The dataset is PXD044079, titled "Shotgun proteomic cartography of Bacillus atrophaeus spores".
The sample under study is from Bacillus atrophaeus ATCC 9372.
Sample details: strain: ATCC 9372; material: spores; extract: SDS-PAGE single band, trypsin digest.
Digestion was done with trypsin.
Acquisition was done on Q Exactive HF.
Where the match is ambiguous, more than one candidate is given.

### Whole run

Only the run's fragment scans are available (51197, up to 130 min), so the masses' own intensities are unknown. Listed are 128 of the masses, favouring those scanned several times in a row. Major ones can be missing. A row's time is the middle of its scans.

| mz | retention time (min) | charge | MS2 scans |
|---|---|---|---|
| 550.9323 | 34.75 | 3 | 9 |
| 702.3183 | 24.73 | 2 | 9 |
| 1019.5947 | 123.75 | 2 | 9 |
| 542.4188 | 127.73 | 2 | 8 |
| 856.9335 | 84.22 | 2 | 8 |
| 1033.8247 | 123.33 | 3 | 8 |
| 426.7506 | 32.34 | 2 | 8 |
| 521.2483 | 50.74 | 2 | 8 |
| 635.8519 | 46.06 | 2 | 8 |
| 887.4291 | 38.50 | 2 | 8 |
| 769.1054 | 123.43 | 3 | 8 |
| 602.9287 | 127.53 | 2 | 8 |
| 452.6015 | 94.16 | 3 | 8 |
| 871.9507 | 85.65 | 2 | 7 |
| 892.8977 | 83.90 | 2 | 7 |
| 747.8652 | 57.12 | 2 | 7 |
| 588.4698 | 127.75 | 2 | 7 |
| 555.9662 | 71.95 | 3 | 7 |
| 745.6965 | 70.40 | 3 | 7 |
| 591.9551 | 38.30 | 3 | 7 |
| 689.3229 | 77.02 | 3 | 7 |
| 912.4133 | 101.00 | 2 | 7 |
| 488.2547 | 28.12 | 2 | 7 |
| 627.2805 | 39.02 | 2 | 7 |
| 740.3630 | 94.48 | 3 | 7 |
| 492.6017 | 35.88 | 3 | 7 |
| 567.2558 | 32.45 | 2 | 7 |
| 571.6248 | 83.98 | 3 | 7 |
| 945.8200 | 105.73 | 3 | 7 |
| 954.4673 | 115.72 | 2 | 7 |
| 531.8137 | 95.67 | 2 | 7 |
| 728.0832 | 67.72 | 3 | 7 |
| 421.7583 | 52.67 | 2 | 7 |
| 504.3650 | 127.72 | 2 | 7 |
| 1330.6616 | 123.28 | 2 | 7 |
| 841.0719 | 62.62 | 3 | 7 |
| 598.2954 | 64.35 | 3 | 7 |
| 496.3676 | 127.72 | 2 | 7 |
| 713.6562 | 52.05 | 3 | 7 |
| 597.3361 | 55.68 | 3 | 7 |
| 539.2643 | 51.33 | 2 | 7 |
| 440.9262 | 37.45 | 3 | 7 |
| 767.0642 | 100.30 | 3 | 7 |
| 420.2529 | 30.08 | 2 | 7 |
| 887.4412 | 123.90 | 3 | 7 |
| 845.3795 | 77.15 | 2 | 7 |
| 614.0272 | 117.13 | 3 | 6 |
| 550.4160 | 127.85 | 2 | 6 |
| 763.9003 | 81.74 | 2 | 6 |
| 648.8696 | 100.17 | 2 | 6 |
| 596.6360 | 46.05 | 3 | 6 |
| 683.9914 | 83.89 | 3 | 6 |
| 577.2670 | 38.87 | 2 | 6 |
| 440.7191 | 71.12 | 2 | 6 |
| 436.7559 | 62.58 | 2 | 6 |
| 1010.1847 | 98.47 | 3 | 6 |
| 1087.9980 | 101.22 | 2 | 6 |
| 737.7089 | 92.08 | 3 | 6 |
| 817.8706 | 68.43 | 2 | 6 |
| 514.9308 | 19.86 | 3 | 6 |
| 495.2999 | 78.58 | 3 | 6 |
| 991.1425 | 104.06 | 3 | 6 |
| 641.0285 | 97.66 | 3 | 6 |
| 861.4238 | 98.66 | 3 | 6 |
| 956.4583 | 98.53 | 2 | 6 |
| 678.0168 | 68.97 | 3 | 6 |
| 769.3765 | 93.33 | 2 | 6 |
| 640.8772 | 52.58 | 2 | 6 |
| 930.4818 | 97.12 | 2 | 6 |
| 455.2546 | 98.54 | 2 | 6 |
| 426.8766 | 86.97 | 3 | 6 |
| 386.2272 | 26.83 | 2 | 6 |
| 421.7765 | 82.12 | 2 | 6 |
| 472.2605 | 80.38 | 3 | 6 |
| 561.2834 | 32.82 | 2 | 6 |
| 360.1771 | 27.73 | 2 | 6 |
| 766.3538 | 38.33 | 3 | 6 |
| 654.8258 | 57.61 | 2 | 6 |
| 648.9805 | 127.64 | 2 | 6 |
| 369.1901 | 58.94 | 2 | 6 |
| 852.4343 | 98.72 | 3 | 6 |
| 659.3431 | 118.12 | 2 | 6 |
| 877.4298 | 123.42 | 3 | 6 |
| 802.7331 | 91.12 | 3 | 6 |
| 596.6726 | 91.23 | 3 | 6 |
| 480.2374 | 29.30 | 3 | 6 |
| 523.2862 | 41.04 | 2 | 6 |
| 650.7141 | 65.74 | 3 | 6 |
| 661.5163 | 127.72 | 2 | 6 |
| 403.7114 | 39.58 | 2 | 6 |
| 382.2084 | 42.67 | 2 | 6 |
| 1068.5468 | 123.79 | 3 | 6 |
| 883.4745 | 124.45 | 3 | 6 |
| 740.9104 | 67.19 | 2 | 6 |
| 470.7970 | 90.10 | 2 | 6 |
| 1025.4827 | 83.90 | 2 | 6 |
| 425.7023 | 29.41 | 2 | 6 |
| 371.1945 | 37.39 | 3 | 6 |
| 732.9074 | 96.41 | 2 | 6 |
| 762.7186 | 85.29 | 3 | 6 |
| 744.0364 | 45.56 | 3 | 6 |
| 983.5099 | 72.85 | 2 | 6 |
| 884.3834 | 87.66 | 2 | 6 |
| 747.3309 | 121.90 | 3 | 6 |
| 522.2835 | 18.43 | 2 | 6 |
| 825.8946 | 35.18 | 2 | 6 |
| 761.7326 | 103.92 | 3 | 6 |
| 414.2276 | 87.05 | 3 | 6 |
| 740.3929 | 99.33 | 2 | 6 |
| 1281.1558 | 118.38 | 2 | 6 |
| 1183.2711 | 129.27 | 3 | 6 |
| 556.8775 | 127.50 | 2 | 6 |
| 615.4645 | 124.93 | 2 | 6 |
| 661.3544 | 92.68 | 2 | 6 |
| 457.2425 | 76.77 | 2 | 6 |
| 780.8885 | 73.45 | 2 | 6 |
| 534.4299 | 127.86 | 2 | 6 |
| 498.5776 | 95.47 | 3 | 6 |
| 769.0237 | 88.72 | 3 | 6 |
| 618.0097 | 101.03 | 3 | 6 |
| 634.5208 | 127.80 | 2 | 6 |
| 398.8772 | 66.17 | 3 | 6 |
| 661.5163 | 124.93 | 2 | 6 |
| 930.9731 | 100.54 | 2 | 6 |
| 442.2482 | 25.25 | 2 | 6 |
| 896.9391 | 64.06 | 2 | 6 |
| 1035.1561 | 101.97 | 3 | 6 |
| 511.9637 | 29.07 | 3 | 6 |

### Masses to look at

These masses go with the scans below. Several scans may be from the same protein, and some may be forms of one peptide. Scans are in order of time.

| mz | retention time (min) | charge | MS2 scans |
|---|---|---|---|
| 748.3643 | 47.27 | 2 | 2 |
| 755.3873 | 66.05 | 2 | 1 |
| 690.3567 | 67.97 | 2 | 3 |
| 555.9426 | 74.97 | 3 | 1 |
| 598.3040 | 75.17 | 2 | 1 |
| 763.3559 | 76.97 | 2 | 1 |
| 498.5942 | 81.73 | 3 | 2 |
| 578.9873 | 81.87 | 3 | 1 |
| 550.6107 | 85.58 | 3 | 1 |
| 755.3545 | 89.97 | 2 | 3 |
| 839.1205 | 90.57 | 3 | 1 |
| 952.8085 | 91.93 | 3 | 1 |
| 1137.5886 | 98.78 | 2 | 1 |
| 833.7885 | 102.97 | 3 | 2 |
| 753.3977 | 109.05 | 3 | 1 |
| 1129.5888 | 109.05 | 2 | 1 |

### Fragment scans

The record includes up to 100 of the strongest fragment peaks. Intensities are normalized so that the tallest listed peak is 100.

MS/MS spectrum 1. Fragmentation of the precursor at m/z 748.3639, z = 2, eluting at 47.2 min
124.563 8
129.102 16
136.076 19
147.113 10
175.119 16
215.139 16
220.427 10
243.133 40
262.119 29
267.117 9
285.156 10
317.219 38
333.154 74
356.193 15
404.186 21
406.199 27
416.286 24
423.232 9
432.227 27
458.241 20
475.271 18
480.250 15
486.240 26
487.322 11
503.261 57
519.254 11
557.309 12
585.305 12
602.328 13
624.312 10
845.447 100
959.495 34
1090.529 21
Best match: LEYMNPGSSVKDR, high
Peak identities: [(136.08, "immonium Y"), (175.12, "y1"), (215.14, "a2"), (243.13, "b2"), (406.20, "b3"), (423.23, "y8^2"), (480.25, "y9^2"), (845.45, "y8"), (959.50, "y9"), (1090.53, "y10")]

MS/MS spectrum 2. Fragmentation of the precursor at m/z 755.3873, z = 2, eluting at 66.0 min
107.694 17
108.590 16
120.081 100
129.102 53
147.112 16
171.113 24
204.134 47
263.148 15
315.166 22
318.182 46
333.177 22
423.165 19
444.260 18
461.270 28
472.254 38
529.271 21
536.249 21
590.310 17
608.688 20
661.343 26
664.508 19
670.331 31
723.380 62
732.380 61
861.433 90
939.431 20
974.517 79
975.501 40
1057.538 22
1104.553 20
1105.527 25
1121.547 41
Best match: IGFAM[Oxidation]IEAAEKEGK, very high
Peak identities: [(120.08, "immonium F"), (129.10, "y1-H2O"), (147.11, "y1"), (171.11, "b2"), (204.13, "y2"), (315.17, "y3-H2O"), (318.18, "b3"), (333.18, "y3"), (423.17, "int(GFAM[Oxidation])"), (461.27, "y4"), (472.25, "b5-CH4SO"), (536.25, "b5"), (590.31, "y5"), (661.34, "y6"), (670.33, "y12^2"), (723.38, "p-CH4SO^2"), (732.38, "y7"), (861.43, "y8"), (974.52, "y9"), (1121.55, "y10")]

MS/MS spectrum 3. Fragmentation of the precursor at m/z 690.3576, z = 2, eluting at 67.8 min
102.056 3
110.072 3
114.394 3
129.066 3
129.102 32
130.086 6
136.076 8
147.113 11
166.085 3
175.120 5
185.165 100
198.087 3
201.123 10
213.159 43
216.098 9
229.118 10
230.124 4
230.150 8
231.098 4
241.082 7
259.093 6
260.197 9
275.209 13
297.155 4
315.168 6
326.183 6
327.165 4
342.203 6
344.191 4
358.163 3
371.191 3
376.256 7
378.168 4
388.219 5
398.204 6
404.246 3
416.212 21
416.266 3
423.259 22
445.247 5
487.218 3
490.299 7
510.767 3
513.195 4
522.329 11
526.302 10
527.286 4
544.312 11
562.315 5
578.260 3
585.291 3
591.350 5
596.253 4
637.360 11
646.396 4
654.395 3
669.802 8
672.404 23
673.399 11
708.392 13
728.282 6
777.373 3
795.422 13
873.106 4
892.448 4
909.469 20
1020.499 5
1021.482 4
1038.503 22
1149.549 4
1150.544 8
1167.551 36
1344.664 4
Best match: LVEENSADVYLK, very high
Peak identities: [(102.06, "immonium E"), (129.10, "y1-H2O"), (130.09, "y1-NH3"), (136.08, "immonium Y"), (147.11, "y1"), (185.17, "a2"), (201.12, "int(VE-CO)"), (213.16, "b2"), (229.12, "int(VE)"), (231.10, "int(EE-CO)"), (241.08, "int(EE-H2O)"), (259.09, "int(EE)"), (260.20, "y2"), (342.20, "b3"), (358.16, "int(VEE)"), (378.17, "int(DVY)"), (423.26, "y3"), (522.33, "y4"), (585.29, "b5"), (637.36, "y5"), (708.39, "y6"), (795.42, "y7"), (892.45, "y8-NH3"), (909.47, "y8"), (1020.50, "y9-H2O"), (1021.48, "y9-NH3"), (1038.50, "y9"), (1149.55, "y10-H2O"), (1167.55, "y10")]

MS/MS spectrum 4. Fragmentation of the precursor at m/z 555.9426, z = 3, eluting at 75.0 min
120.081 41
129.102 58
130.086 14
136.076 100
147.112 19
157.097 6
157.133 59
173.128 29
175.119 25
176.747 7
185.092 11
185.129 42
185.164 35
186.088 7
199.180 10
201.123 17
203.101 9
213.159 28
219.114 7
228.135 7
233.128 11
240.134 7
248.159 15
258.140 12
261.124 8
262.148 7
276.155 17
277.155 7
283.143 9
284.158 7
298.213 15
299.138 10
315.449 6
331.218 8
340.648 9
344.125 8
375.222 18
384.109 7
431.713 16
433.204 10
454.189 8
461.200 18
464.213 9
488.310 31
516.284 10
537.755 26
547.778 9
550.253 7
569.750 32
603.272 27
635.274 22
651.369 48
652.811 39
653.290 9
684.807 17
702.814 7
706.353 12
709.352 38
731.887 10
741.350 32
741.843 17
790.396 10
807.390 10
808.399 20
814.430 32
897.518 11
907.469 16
Best match: AILVMPDTM[Oxidation]SMERR, low; AILVMPDTMSM[Oxidation]ERR, low
Same sequence; the site is what is uncertain.
Peak identities for the leading candidate: [(157.13, "a2"), (175.12, "y1"), (185.13, "b2"), (298.21, "b3"), (331.22, "y2"), (537.76, "y9-CH4SO^2"), (569.75, "y9^2"), (603.27, "y10-CH4SO^2"), (635.27, "y10^2"), (652.81, "y11-CH4SO^2"), (684.81, "y11^2"), (709.35, "y12-CH4SO^2"), (741.35, "y12^2")]

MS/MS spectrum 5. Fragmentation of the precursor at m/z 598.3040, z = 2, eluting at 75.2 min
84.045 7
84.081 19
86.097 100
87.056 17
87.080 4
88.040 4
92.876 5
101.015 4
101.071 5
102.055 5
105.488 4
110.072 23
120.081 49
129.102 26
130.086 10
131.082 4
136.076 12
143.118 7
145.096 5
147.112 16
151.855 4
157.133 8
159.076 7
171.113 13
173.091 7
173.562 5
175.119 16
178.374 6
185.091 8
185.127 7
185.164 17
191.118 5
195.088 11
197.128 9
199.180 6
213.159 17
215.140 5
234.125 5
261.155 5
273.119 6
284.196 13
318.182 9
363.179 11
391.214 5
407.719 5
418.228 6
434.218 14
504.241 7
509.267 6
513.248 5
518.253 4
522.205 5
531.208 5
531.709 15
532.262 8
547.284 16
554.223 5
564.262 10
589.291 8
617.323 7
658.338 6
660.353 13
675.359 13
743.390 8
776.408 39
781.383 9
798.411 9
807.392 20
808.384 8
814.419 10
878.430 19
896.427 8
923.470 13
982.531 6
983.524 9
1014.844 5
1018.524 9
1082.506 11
Relative to scan 2, the neutral mass is about 314.17 Da lighter. Recurring here: that scan's b2, b3 and y1. Moved by the same mass, divided by the ion's charge: scan 2's y9 to 660.35 (y6 here), y10 to 807.39 (y7 here), y12^2 to 513.25 (y9^2 here).
Best match: IGFAM[Oxidation]IEAAEK, very high
Peak identities: [(84.05, "immonium E-H2O"), (84.08, "immonium K-NH3"), (86.10, "immonium L/I"), (102.06, "immonium E"), (120.08, "immonium F"), (129.10, "y1-H2O"), (130.09, "y1-NH3"), (143.12, "a2"), (147.11, "y1"), (171.11, "b2"), (318.18, "b3"), (418.23, "y4"), (504.24, "y9-H2O^2"), (513.25, "y9^2"), (518.25, "b5-H2O"), (589.29, "p-H2O^2"), (660.35, "y6"), (743.39, "y7-CH4SO"), (807.39, "y7"), (878.43, "y8"), (1018.52, "y10-CH4SO"), (1082.51, "y10")]

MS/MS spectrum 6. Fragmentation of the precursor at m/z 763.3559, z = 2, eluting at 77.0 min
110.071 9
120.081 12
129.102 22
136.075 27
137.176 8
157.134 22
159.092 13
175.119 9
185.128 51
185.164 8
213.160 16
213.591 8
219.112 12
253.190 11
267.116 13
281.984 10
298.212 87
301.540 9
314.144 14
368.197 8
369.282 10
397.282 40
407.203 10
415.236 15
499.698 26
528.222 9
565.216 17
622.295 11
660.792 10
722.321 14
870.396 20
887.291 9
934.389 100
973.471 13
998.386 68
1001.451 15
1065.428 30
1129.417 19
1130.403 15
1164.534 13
Best match: AILVMPDTM[Oxidation]SM[Oxidation]ER, high
Peak identities: [(157.13, "a2"), (175.12, "y1"), (185.13, "b2"), (185.16, "int(LV-CO)"), (213.16, "int(LV)"), (298.21, "b3"), (369.28, "a4"), (397.28, "b4"), (499.70, "y8^2"), (565.22, "y9^2"), (934.39, "y8-CH4SO"), (998.39, "y8"), (1065.43, "y9-CH4SO"), (1129.42, "y9")]

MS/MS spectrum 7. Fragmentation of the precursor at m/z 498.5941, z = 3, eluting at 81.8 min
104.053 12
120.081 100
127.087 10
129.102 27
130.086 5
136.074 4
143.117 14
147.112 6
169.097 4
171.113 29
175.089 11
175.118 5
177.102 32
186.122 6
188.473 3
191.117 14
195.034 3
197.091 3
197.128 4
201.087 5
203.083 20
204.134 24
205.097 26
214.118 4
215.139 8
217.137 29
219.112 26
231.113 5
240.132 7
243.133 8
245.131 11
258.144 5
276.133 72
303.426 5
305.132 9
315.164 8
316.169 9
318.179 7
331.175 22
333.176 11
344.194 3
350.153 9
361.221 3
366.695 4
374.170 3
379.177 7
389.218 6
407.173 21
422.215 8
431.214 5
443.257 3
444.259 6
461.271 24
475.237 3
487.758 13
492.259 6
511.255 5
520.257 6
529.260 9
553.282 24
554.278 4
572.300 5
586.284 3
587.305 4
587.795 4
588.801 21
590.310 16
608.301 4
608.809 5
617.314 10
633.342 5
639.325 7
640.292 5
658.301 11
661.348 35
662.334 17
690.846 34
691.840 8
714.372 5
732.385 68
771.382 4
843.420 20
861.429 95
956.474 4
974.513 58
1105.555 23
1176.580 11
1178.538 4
Against scan 2, this peptide measures about 16.00 Da lighter. The peaks in common include scan 2's y2, y3, y4, y5, y6, y7, y8 and y9. Moved by the same mass, divided by the ion's charge: that scan's b5 to 520.26, y10 to 1105.56, y12^2 to 662.33.
Best match: IGFAMIEAAEKEGK, very high
Peak identities: [(104.05, "immonium M"), (120.08, "immonium F"), (129.10, "y1-H2O"), (130.09, "y1-NH3"), (143.12, "a2"), (147.11, "y1"), (171.11, "b2"), (175.09, "int(AM-CO)"), (177.10, "int(GF-CO)"), (186.12, "y2-H2O"), (191.12, "int(FA-CO)"), (201.09, "int(EA)"), (203.08, "int(AM)"), (204.13, "y2"), (205.10, "int(GF)"), (215.14, "int(IE-CO)"), (217.14, "int(MI-CO)"), (219.11, "int(FA)"), (240.13, "int(EK-H2O)"), (243.13, "int(IE)"), (245.13, "int(MI)"), (258.14, "int(EK)"), (276.13, "int(GFA)"), (315.16, "y3-H2O"), (316.17, "int(AMI)"), (318.18, "b3"), (331.18, "y6^2"), (333.18, "y3"), (350.15, "int(FAM)"), (361.22, "a4"), (366.70, "y7^2"), (374.17, "int(MIE)"), (389.22, "b4"), (407.17, "int(GFAM)"), (422.22, "y8-H2O^2"), (431.21, "y8^2"), (443.26, "y4-H2O"), (461.27, "y4"), (487.76, "y9^2"), (492.26, "a5"), (520.26, "b5"), (553.28, "y10^2"), (572.30, "y5-H2O"), (588.80, "y11^2"), (590.31, "y5"), (633.34, "b6"), (661.35, "y6"), (662.33, "y12^2"), (690.85, "y13^2"), (714.37, "y7-H2O"), (732.39, "y7"), (843.42, "y8-H2O"), (861.43, "y8"), (974.51, "y9"), (1105.56, "y10"), (1176.58, "y11")]

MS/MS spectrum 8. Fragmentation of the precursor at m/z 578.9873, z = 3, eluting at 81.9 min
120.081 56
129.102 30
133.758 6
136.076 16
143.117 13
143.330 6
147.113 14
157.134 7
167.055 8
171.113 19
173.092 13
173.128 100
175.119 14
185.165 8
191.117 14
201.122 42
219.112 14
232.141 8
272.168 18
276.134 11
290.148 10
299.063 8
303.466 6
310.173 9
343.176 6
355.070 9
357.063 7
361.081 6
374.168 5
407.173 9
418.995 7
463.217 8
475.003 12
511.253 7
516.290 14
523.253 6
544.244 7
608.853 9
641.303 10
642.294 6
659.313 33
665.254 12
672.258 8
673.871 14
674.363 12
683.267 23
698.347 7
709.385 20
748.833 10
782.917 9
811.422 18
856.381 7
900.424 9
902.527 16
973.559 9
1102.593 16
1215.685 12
Against scan 7, the neutral mass is about 241.18 Da heavier. Recurring here: that scan's b2 and y1. Shifted by that mass, divided by the ion's charge: that scan's y6 to 902.53 (y8 here), y7 to 973.56 (y9 here), y8 to 1102.59 (y10 here), y9 to 1215.69 (y11 here), y10^2 to 673.87 (y12^2 here).
Best match: IGFAMIEAAEKEGKLK, very high
Peak identities: [(120.08, "immonium F"), (129.10, "y1-H2O"), (143.12, "a2"), (147.11, "y1"), (171.11, "b2"), (276.13, "int(GFA)"), (407.17, "int(GFAM)"), (673.87, "y12^2"), (709.39, "y13^2"), (782.92, "y14^2"), (811.42, "y15^2"), (902.53, "y8"), (973.56, "y9"), (1102.59, "y10"), (1215.69, "y11")]

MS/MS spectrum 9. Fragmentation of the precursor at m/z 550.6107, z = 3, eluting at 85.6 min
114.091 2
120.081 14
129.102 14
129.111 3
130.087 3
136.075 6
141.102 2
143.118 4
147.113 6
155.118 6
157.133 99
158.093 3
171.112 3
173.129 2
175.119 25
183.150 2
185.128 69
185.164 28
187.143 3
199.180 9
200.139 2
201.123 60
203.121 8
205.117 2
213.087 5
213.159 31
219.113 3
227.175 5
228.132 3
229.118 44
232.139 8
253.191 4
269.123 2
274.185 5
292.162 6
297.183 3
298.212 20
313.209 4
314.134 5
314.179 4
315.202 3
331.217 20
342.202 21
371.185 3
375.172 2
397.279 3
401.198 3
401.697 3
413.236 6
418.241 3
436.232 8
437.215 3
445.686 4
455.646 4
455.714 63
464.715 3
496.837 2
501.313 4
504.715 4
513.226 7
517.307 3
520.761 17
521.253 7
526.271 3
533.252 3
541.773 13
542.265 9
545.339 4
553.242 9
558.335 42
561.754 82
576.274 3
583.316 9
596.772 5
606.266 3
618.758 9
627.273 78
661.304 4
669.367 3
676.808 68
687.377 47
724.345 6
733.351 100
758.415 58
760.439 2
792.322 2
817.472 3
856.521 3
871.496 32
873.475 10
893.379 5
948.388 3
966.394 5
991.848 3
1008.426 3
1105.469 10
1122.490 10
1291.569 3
Compared with scan 6, this peptide measures about 124.11 Da heavier. Recurring here: that scan's b2, b3, b4 and y1. Moved by the same mass, divided by the ion's charge: that scan's y8 to 1122.49 (y9 here), y8^2 to 561.75 (y9^2 here), y9^2 to 627.27 (y10^2 here).
Best match: AILVMPDTMSMERR, very high
Peak identities: [(157.13, "a2"), (158.09, "y1-NH3"), (175.12, "y1"), (185.13, "b2"), (185.16, "int(LV-CO)"), (199.18, "int(IL-CO)"), (213.09, "int(PD)"), (213.16, "int(LV)"), (227.18, "int(IL)"), (298.21, "b3"), (313.21, "y2-H2O"), (314.13, "int(PDT)"), (331.22, "y2"), (397.28, "b4"), (455.71, "y7^2"), (504.72, "y8-NH3^2"), (513.23, "y8^2"), (553.24, "y9-NH3^2"), (561.75, "y9^2"), (618.76, "y10-NH3^2"), (627.27, "y10^2"), (661.30, "y5-NH3"), (676.81, "y11^2"), (724.35, "y12-H2O^2"), (733.35, "y12^2"), (1008.43, "y8-NH3"), (1105.47, "y9-NH3"), (1122.49, "y9")]

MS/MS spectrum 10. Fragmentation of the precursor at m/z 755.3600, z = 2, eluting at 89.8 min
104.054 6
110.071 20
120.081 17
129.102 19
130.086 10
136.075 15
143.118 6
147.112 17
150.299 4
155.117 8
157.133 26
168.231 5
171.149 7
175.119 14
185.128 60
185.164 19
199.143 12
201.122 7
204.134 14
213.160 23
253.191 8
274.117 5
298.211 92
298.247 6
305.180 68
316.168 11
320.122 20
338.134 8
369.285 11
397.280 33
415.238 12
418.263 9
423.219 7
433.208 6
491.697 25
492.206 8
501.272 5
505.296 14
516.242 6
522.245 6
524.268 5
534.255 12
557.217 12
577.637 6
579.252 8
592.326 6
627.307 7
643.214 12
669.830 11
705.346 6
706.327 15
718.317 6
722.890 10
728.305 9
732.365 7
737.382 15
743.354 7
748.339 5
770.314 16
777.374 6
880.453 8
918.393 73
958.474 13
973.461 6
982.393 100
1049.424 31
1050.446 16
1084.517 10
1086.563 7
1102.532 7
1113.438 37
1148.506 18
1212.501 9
Against scan 6, this peptide measures about 15.99 Da lighter. The peaks in common include that scan's b2, b3, b4 and y1. Shifted by that mass, divided by the ion's charge: that scan's y8 to 982.39, y8^2 to 491.70, y9 to 1113.44, y9^2 to 557.22.
Best match: AILVMPDTM[Oxidation]SMER, low; AILVMPDTMSM[Oxidation]ER, low
Same sequence; the site is what is uncertain.
Peak identities for the leading candidate: [(104.05, "immonium M"), (157.13, "a2"), (175.12, "y1"), (185.13, "b2"), (298.21, "b3"), (369.29, "a4"), (397.28, "b4"), (491.70, "y8^2"), (557.22, "y9^2"), (770.31, "y6"), (918.39, "y8-CH4SO"), (982.39, "y8"), (1113.44, "y9"), (1148.51, "y10-CH4SO"), (1212.50, "y10")]

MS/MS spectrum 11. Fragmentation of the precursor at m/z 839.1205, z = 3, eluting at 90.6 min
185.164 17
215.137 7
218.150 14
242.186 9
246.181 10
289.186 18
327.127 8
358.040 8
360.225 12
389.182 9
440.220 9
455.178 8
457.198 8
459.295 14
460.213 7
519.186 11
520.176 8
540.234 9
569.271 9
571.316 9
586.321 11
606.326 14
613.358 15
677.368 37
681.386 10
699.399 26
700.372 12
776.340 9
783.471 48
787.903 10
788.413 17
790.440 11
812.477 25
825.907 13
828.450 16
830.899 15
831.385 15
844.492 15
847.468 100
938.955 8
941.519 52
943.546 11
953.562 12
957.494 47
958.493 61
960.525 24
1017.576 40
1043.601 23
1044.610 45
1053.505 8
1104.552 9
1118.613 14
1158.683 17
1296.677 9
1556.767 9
Best match: LKAGDTIIEPTSGNTGIGLAM[Oxidation]VAAAK, very high
Peak identities: [(215.14, "int(TI)"), (218.15, "y2"), (242.19, "b2"), (289.19, "y3"), (360.23, "y4"), (389.18, "int(GLAM[Oxidation])"), (459.30, "y5"), (586.32, "b6"), (606.33, "y6"), (677.37, "y7"), (681.39, "b7-H2O"), (699.40, "b7"), (783.47, "y9-CH4SO"), (787.90, "y17^2"), (790.44, "y8"), (812.48, "b8"), (847.47, "y9"), (941.52, "b9"), (943.55, "y10-NH3"), (1017.58, "y11"), (1118.61, "y12")]

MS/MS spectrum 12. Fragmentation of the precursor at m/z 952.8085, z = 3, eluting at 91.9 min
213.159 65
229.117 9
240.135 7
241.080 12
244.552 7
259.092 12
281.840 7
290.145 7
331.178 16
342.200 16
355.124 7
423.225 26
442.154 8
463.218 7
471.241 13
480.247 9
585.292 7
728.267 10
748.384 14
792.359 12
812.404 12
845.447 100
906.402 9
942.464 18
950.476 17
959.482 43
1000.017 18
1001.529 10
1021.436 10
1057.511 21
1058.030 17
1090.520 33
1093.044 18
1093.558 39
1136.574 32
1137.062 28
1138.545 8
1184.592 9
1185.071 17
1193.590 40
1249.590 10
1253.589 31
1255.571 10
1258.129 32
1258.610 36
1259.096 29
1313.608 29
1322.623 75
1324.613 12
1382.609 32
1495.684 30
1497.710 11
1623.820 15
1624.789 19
Relative to scan 1, the neutral mass is about 1360.69 Da heavier. Recurring here: scan 1's y8, y8^2, y9, y9^2 and y10.
Best match: LVEENSADVYLKLEYMNPGSSVKDR, very high
Peak identities: [(213.16, "b2"), (229.12, "int(VE)"), (241.08, "int(EE-H2O)"), (259.09, "int(EE)"), (290.15, "y2"), (342.20, "b3"), (423.23, "y8^2"), (471.24, "b4"), (480.25, "y9^2"), (585.29, "b5"), (748.38, "y7"), (812.40, "y14^2"), (845.45, "y8"), (942.46, "y9-NH3"), (950.48, "y16^2"), (959.48, "y9"), (1000.02, "y17^2"), (1090.52, "y10"), (1093.04, "y19^2"), (1136.57, "y20^2"), (1184.59, "y21-H2O^2"), (1185.07, "y21-NH3^2"), (1193.59, "y21^2"), (1249.59, "y22-NH3^2"), (1253.59, "y11"), (1258.13, "y22^2"), (1313.61, "y23-H2O^2"), (1322.62, "y23^2"), (1623.82, "y14")]

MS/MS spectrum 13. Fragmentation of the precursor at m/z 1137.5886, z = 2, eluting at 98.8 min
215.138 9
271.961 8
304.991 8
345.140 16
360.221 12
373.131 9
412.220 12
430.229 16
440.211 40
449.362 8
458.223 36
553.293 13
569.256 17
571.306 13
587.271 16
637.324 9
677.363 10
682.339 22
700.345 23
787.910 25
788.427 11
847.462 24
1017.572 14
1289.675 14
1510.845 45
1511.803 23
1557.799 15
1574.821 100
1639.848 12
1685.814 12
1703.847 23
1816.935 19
Compared with scan 11, this peptide measures about 241.18 Da lighter. Recurring here: scan 11's y4, y7, y9, y11 and y17^2. Moved by the same mass: scan 11's b6 to 345.14 (b4 here), b7 to 458.22 (b5 here), b8 to 571.31 (b6 here), b9 to 700.35 (b7 here).
Best match: AGDTIIEPTSGNTGIGLAM[Oxidation]VAAAK, high
Peak identities: [(215.14, "int(TI)"), (345.14, "b4"), (360.22, "y4"), (430.23, "a5"), (440.21, "b5-H2O"), (458.22, "b5"), (553.29, "b6-H2O"), (571.31, "b6"), (677.36, "y7"), (682.34, "b7-H2O"), (700.35, "b7"), (787.91, "y17^2"), (847.46, "y9"), (1017.57, "y11"), (1289.68, "y14"), (1557.80, "y17-NH3"), (1574.82, "y17"), (1639.85, "y18-CH4SO"), (1685.81, "y18-H2O"), (1703.85, "y18"), (1816.94, "y19")]

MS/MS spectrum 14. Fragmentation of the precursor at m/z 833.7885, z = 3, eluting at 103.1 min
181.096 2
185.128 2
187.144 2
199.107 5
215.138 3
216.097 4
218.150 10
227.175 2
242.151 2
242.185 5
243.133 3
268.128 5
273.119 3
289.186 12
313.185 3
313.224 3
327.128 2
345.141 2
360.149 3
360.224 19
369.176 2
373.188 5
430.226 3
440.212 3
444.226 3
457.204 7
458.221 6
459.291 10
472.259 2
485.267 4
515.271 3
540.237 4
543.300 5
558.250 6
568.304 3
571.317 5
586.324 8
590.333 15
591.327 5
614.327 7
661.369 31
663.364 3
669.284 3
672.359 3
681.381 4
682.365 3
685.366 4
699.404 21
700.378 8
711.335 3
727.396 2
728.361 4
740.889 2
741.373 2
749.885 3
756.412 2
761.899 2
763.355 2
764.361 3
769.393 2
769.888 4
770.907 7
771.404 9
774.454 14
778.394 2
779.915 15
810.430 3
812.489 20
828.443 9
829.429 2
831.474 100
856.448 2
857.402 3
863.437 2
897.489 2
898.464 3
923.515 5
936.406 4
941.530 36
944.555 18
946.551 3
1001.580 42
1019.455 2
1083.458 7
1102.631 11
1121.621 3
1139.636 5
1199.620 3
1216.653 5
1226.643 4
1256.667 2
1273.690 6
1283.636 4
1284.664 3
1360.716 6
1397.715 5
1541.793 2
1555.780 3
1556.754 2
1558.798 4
Compared with scan 11, this peptide measures about 16.00 Da lighter. The peaks in common include that scan's b6, b7, b8, b9, y2, y3, y4 and y5. Shifted by that mass: scan 11's y6 to 590.33, y7 to 661.37, y8 to 774.45, y9 to 831.47, y11 to 1001.58.
Best match: LKAGDTIIEPTSGNTGIGLAMVAAAK, very high
Peak identities: [(181.10, "int(PT-H2O)"), (185.13, "int(LA)"), (187.14, "int(TI-CO)"), (199.11, "int(PT)"), (215.14, "int(TI)"), (216.10, "int(NT)"), (218.15, "y2"), (227.18, "int(II)"), (242.15, "int(GLA)"), (242.19, "b2"), (243.13, "int(IE)"), (273.12, "int(GNT)"), (289.19, "y3"), (313.19, "int(VAAA)"), (313.22, "b3"), (345.14, "int(AGDT)"), (360.15, "int(TSGN)"), (360.22, "y4"), (373.19, "int(GLAM)"), (457.20, "int(PTSGN)"), (459.29, "y5"), (485.27, "b5"), (543.30, "y12-NH3^2"), (558.25, "int(PTSGNT)"), (568.30, "b6-H2O"), (586.32, "b6"), (590.33, "y6"), (661.37, "y7"), (672.36, "y15-NH3^2"), (681.38, "b7-H2O"), (682.37, "b7-NH3"), (699.40, "b7"), (740.89, "b15-H2O^2"), (741.37, "b15-NH3^2"), (749.89, "b15^2"), (769.39, "b16-H2O^2"), (769.89, "b16-NH3^2"), (770.91, "y17-H2O^2"), (771.40, "y17-NH3^2"), (774.45, "y8"), (778.39, "b16^2"), (779.92, "y17^2"), (812.49, "b8"), (831.47, "y9"), (863.44, "b18^2"), (923.52, "b9-H2O"), (941.53, "b9"), (944.56, "y10"), (1001.58, "y11"), (1102.63, "y12"), (1121.62, "b11-H2O"), (1139.64, "b11"), (1216.65, "y13"), (1226.64, "b12"), (1256.67, "y14-NH3"), (1273.69, "y14"), (1360.72, "y15"), (1397.72, "b14"), (1541.79, "y17-NH3"), (1555.78, "b16"), (1558.80, "y17")]

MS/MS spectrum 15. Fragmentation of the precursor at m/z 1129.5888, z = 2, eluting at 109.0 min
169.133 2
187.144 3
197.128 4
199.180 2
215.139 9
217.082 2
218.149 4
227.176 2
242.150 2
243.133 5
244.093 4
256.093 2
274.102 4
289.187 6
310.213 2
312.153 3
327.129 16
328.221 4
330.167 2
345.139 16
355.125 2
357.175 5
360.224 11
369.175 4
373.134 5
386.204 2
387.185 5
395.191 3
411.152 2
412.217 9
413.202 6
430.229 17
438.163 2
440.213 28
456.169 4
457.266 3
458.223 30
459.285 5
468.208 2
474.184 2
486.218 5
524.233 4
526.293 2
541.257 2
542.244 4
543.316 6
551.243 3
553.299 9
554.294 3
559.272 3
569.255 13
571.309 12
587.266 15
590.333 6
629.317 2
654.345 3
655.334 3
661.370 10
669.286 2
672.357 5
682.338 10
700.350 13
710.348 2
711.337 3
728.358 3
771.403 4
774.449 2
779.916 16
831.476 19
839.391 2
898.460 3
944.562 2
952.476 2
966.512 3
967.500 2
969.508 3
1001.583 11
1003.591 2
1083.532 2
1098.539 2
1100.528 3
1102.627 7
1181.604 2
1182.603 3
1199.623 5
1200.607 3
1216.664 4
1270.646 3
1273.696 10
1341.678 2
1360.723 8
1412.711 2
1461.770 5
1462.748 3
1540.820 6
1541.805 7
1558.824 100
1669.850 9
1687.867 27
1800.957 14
Against scan 13, the neutral mass is about 16.00 Da lighter. The peaks in common include scan 13's b4, b5, b6, b7 and y4. Shifted by that mass: scan 13's y7 to 661.37, y9 to 831.48, y11 to 1001.58, y14 to 1273.70, y17 to 1558.82.
Best match: AGDTIIEPTSGNTGIGLAMVAAAK, very high
Peak identities: [(187.14, "int(TI-CO)"), (197.13, "int(TI-H2O)"), (199.18, "int(II-CO)"), (215.14, "int(TI)"), (217.08, "int(DT)"), (218.15, "y2"), (227.18, "int(II)"), (242.15, "int(GLA)"), (243.13, "int(IE)"), (244.09, "b3"), (256.09, "int(GDT-H2O)"), (274.10, "int(GDT)"), (289.19, "y3"), (310.21, "int(TII-H2O)"), (312.15, "int(DTI-H2O)"), (327.13, "b4-H2O"), (328.22, "int(TII)"), (330.17, "int(DTI)"), (345.14, "b4"), (360.22, "y4"), (386.20, "int(NTGI)"), (387.19, "int(GDTI)"), (430.23, "a5"), (440.21, "b5-H2O"), (457.27, "int(TIIE)"), (458.22, "b5"), (543.32, "a6"), (553.30, "b6-H2O"), (571.31, "b6"), (590.33, "y6"), (661.37, "y7"), (672.36, "y15-NH3^2"), (682.34, "b7-H2O"), (700.35, "b7"), (771.40, "y17-NH3^2"), (774.45, "y8"), (779.92, "y17^2"), (831.48, "y9"), (898.46, "b9"), (944.56, "y10"), (1001.58, "y11"), (1102.63, "y12"), (1216.66, "y13"), (1273.70, "y14"), (1360.72, "y15"), (1461.77, "y16"), (1540.82, "y17-H2O"), (1541.81, "y17-NH3"), (1558.82, "y17"), (1669.85, "y18-H2O"), (1687.87, "y18"), (1800.96, "y19")]

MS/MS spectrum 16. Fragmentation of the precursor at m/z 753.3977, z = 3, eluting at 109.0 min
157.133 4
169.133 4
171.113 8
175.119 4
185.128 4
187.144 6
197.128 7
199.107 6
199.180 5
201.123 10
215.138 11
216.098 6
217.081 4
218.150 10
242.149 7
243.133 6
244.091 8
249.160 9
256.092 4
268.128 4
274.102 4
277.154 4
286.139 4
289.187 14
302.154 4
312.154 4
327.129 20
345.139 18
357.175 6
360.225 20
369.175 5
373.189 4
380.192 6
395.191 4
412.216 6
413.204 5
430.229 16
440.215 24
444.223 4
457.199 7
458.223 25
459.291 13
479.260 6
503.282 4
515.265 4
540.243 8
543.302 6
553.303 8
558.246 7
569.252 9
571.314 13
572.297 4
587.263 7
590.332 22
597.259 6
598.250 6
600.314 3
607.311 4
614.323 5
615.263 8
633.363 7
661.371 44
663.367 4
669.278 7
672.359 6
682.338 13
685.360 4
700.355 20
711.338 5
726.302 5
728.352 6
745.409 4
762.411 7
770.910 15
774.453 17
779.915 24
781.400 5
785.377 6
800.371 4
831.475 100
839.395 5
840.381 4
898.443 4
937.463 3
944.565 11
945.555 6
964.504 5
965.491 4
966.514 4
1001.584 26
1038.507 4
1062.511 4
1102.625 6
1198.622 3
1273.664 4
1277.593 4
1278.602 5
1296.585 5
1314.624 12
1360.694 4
The same neutral mass as scan 15, at another charge and at about the same time. Shared peaks include that scan's y6, y7, y8, y9, y10, y11, y12 and y17^2.
Best match: AGDTIIEPTSGNTGIGLAMVAAAK, very high
Peak identities: [(157.13, "int(LA-CO)"), (171.11, "int(GI)"), (185.13, "int(LA)"), (187.14, "int(TI-CO)"), (197.13, "int(TI-H2O)"), (199.11, "int(PT)"), (201.12, "y2-NH3"), (215.14, "int(TI)"), (216.10, "a3"), (217.08, "int(DT)"), (218.15, "y2"), (242.15, "int(GLA)"), (243.13, "int(IE)"), (244.09, "b3"), (256.09, "int(GDT-H2O)"), (268.13, "int(PTS-H2O)"), (274.10, "int(GDT)"), (286.14, "int(PTS)"), (289.19, "y3"), (302.15, "int(AMV)"), (327.13, "b4-H2O"), (345.14, "b4"), (360.23, "y4"), (373.19, "int(GLAM)"), (430.23, "a5"), (440.22, "b5-H2O"), (458.22, "b5"), (459.29, "y5"), (543.30, "y12-NH3^2"), (553.30, "b6-H2O"), (571.31, "b6"), (590.33, "y6"), (661.37, "y7"), (672.36, "y15-NH3^2"), (682.34, "b7-H2O"), (700.36, "b7"), (770.91, "y17-H2O^2"), (774.45, "y8"), (779.92, "y17^2"), (831.48, "y9"), (898.44, "b9"), (944.57, "y10"), (1001.58, "y11"), (1102.63, "y12"), (1296.59, "b14-H2O"), (1314.62, "b14")]

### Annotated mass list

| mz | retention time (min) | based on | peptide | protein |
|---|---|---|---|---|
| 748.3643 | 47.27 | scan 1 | LEYMNPGSSVKDR | Cysteine synthase (A0ABN3ZKM5) |
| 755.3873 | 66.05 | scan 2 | IGFAM[Oxidation]IEAAEKEGK | Cysteine synthase (A0ABN3ZKM5) |
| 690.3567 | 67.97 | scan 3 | LVEENSADVYLK | Cysteine synthase (A0ABN3ZKM5) |
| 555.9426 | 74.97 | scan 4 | AILVMPDTM[Oxidation]SMERR (site uncertain) | Cysteine synthase (A0ABN3ZKM5) |
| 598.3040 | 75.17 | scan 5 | IGFAM[Oxidation]IEAAEK | Cysteine synthase (A0ABN3ZKM5) |
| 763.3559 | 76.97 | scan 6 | AILVMPDTM[Oxidation]SM[Oxidation]ER | Cysteine synthase (A0ABN3ZKM5) |
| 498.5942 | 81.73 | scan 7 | IGFAMIEAAEKEGK | Cysteine synthase (A0ABN3ZKM5) |
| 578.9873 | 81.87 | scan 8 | IGFAMIEAAEKEGKLK | Cysteine synthase (A0ABN3ZKM5) |
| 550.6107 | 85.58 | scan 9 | AILVMPDTMSMERR | Cysteine synthase (A0ABN3ZKM5) |
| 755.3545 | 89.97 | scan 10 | AILVMPDTM[Oxidation]SMER (site uncertain) | Cysteine synthase (A0ABN3ZKM5) |
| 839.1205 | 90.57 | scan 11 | LKAGDTIIEPTSGNTGIGLAM[Oxidation]VAAAK | Cysteine synthase (A0ABN3ZKM5) |
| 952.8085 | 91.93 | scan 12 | LVEENSADVYLKLEYMNPGSSVKDR | Cysteine synthase (A0ABN3ZKM5) |
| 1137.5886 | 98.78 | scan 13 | AGDTIIEPTSGNTGIGLAM[Oxidation]VAAAK | Cysteine synthase (A0ABN3ZKM5) |
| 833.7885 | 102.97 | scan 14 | LKAGDTIIEPTSGNTGIGLAMVAAAK | Cysteine synthase (A0ABN3ZKM5) |
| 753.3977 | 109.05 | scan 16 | AGDTIIEPTSGNTGIGLAMVAAAK | Cysteine synthase (A0ABN3ZKM5) |
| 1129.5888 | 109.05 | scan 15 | AGDTIIEPTSGNTGIGLAMVAAAK | Cysteine synthase (A0ABN3ZKM5) |

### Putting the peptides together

- Scans 1, 2, 3, 4, 5, 6, 7, 8, 9, 10, 11, 12, 13, 14, 15 and 16: 10 peptides of Cysteine synthase (BATR1942_18975, A0ABN3ZKM5). These scans cover residues 23-87 and 91-104 of its 308 residues.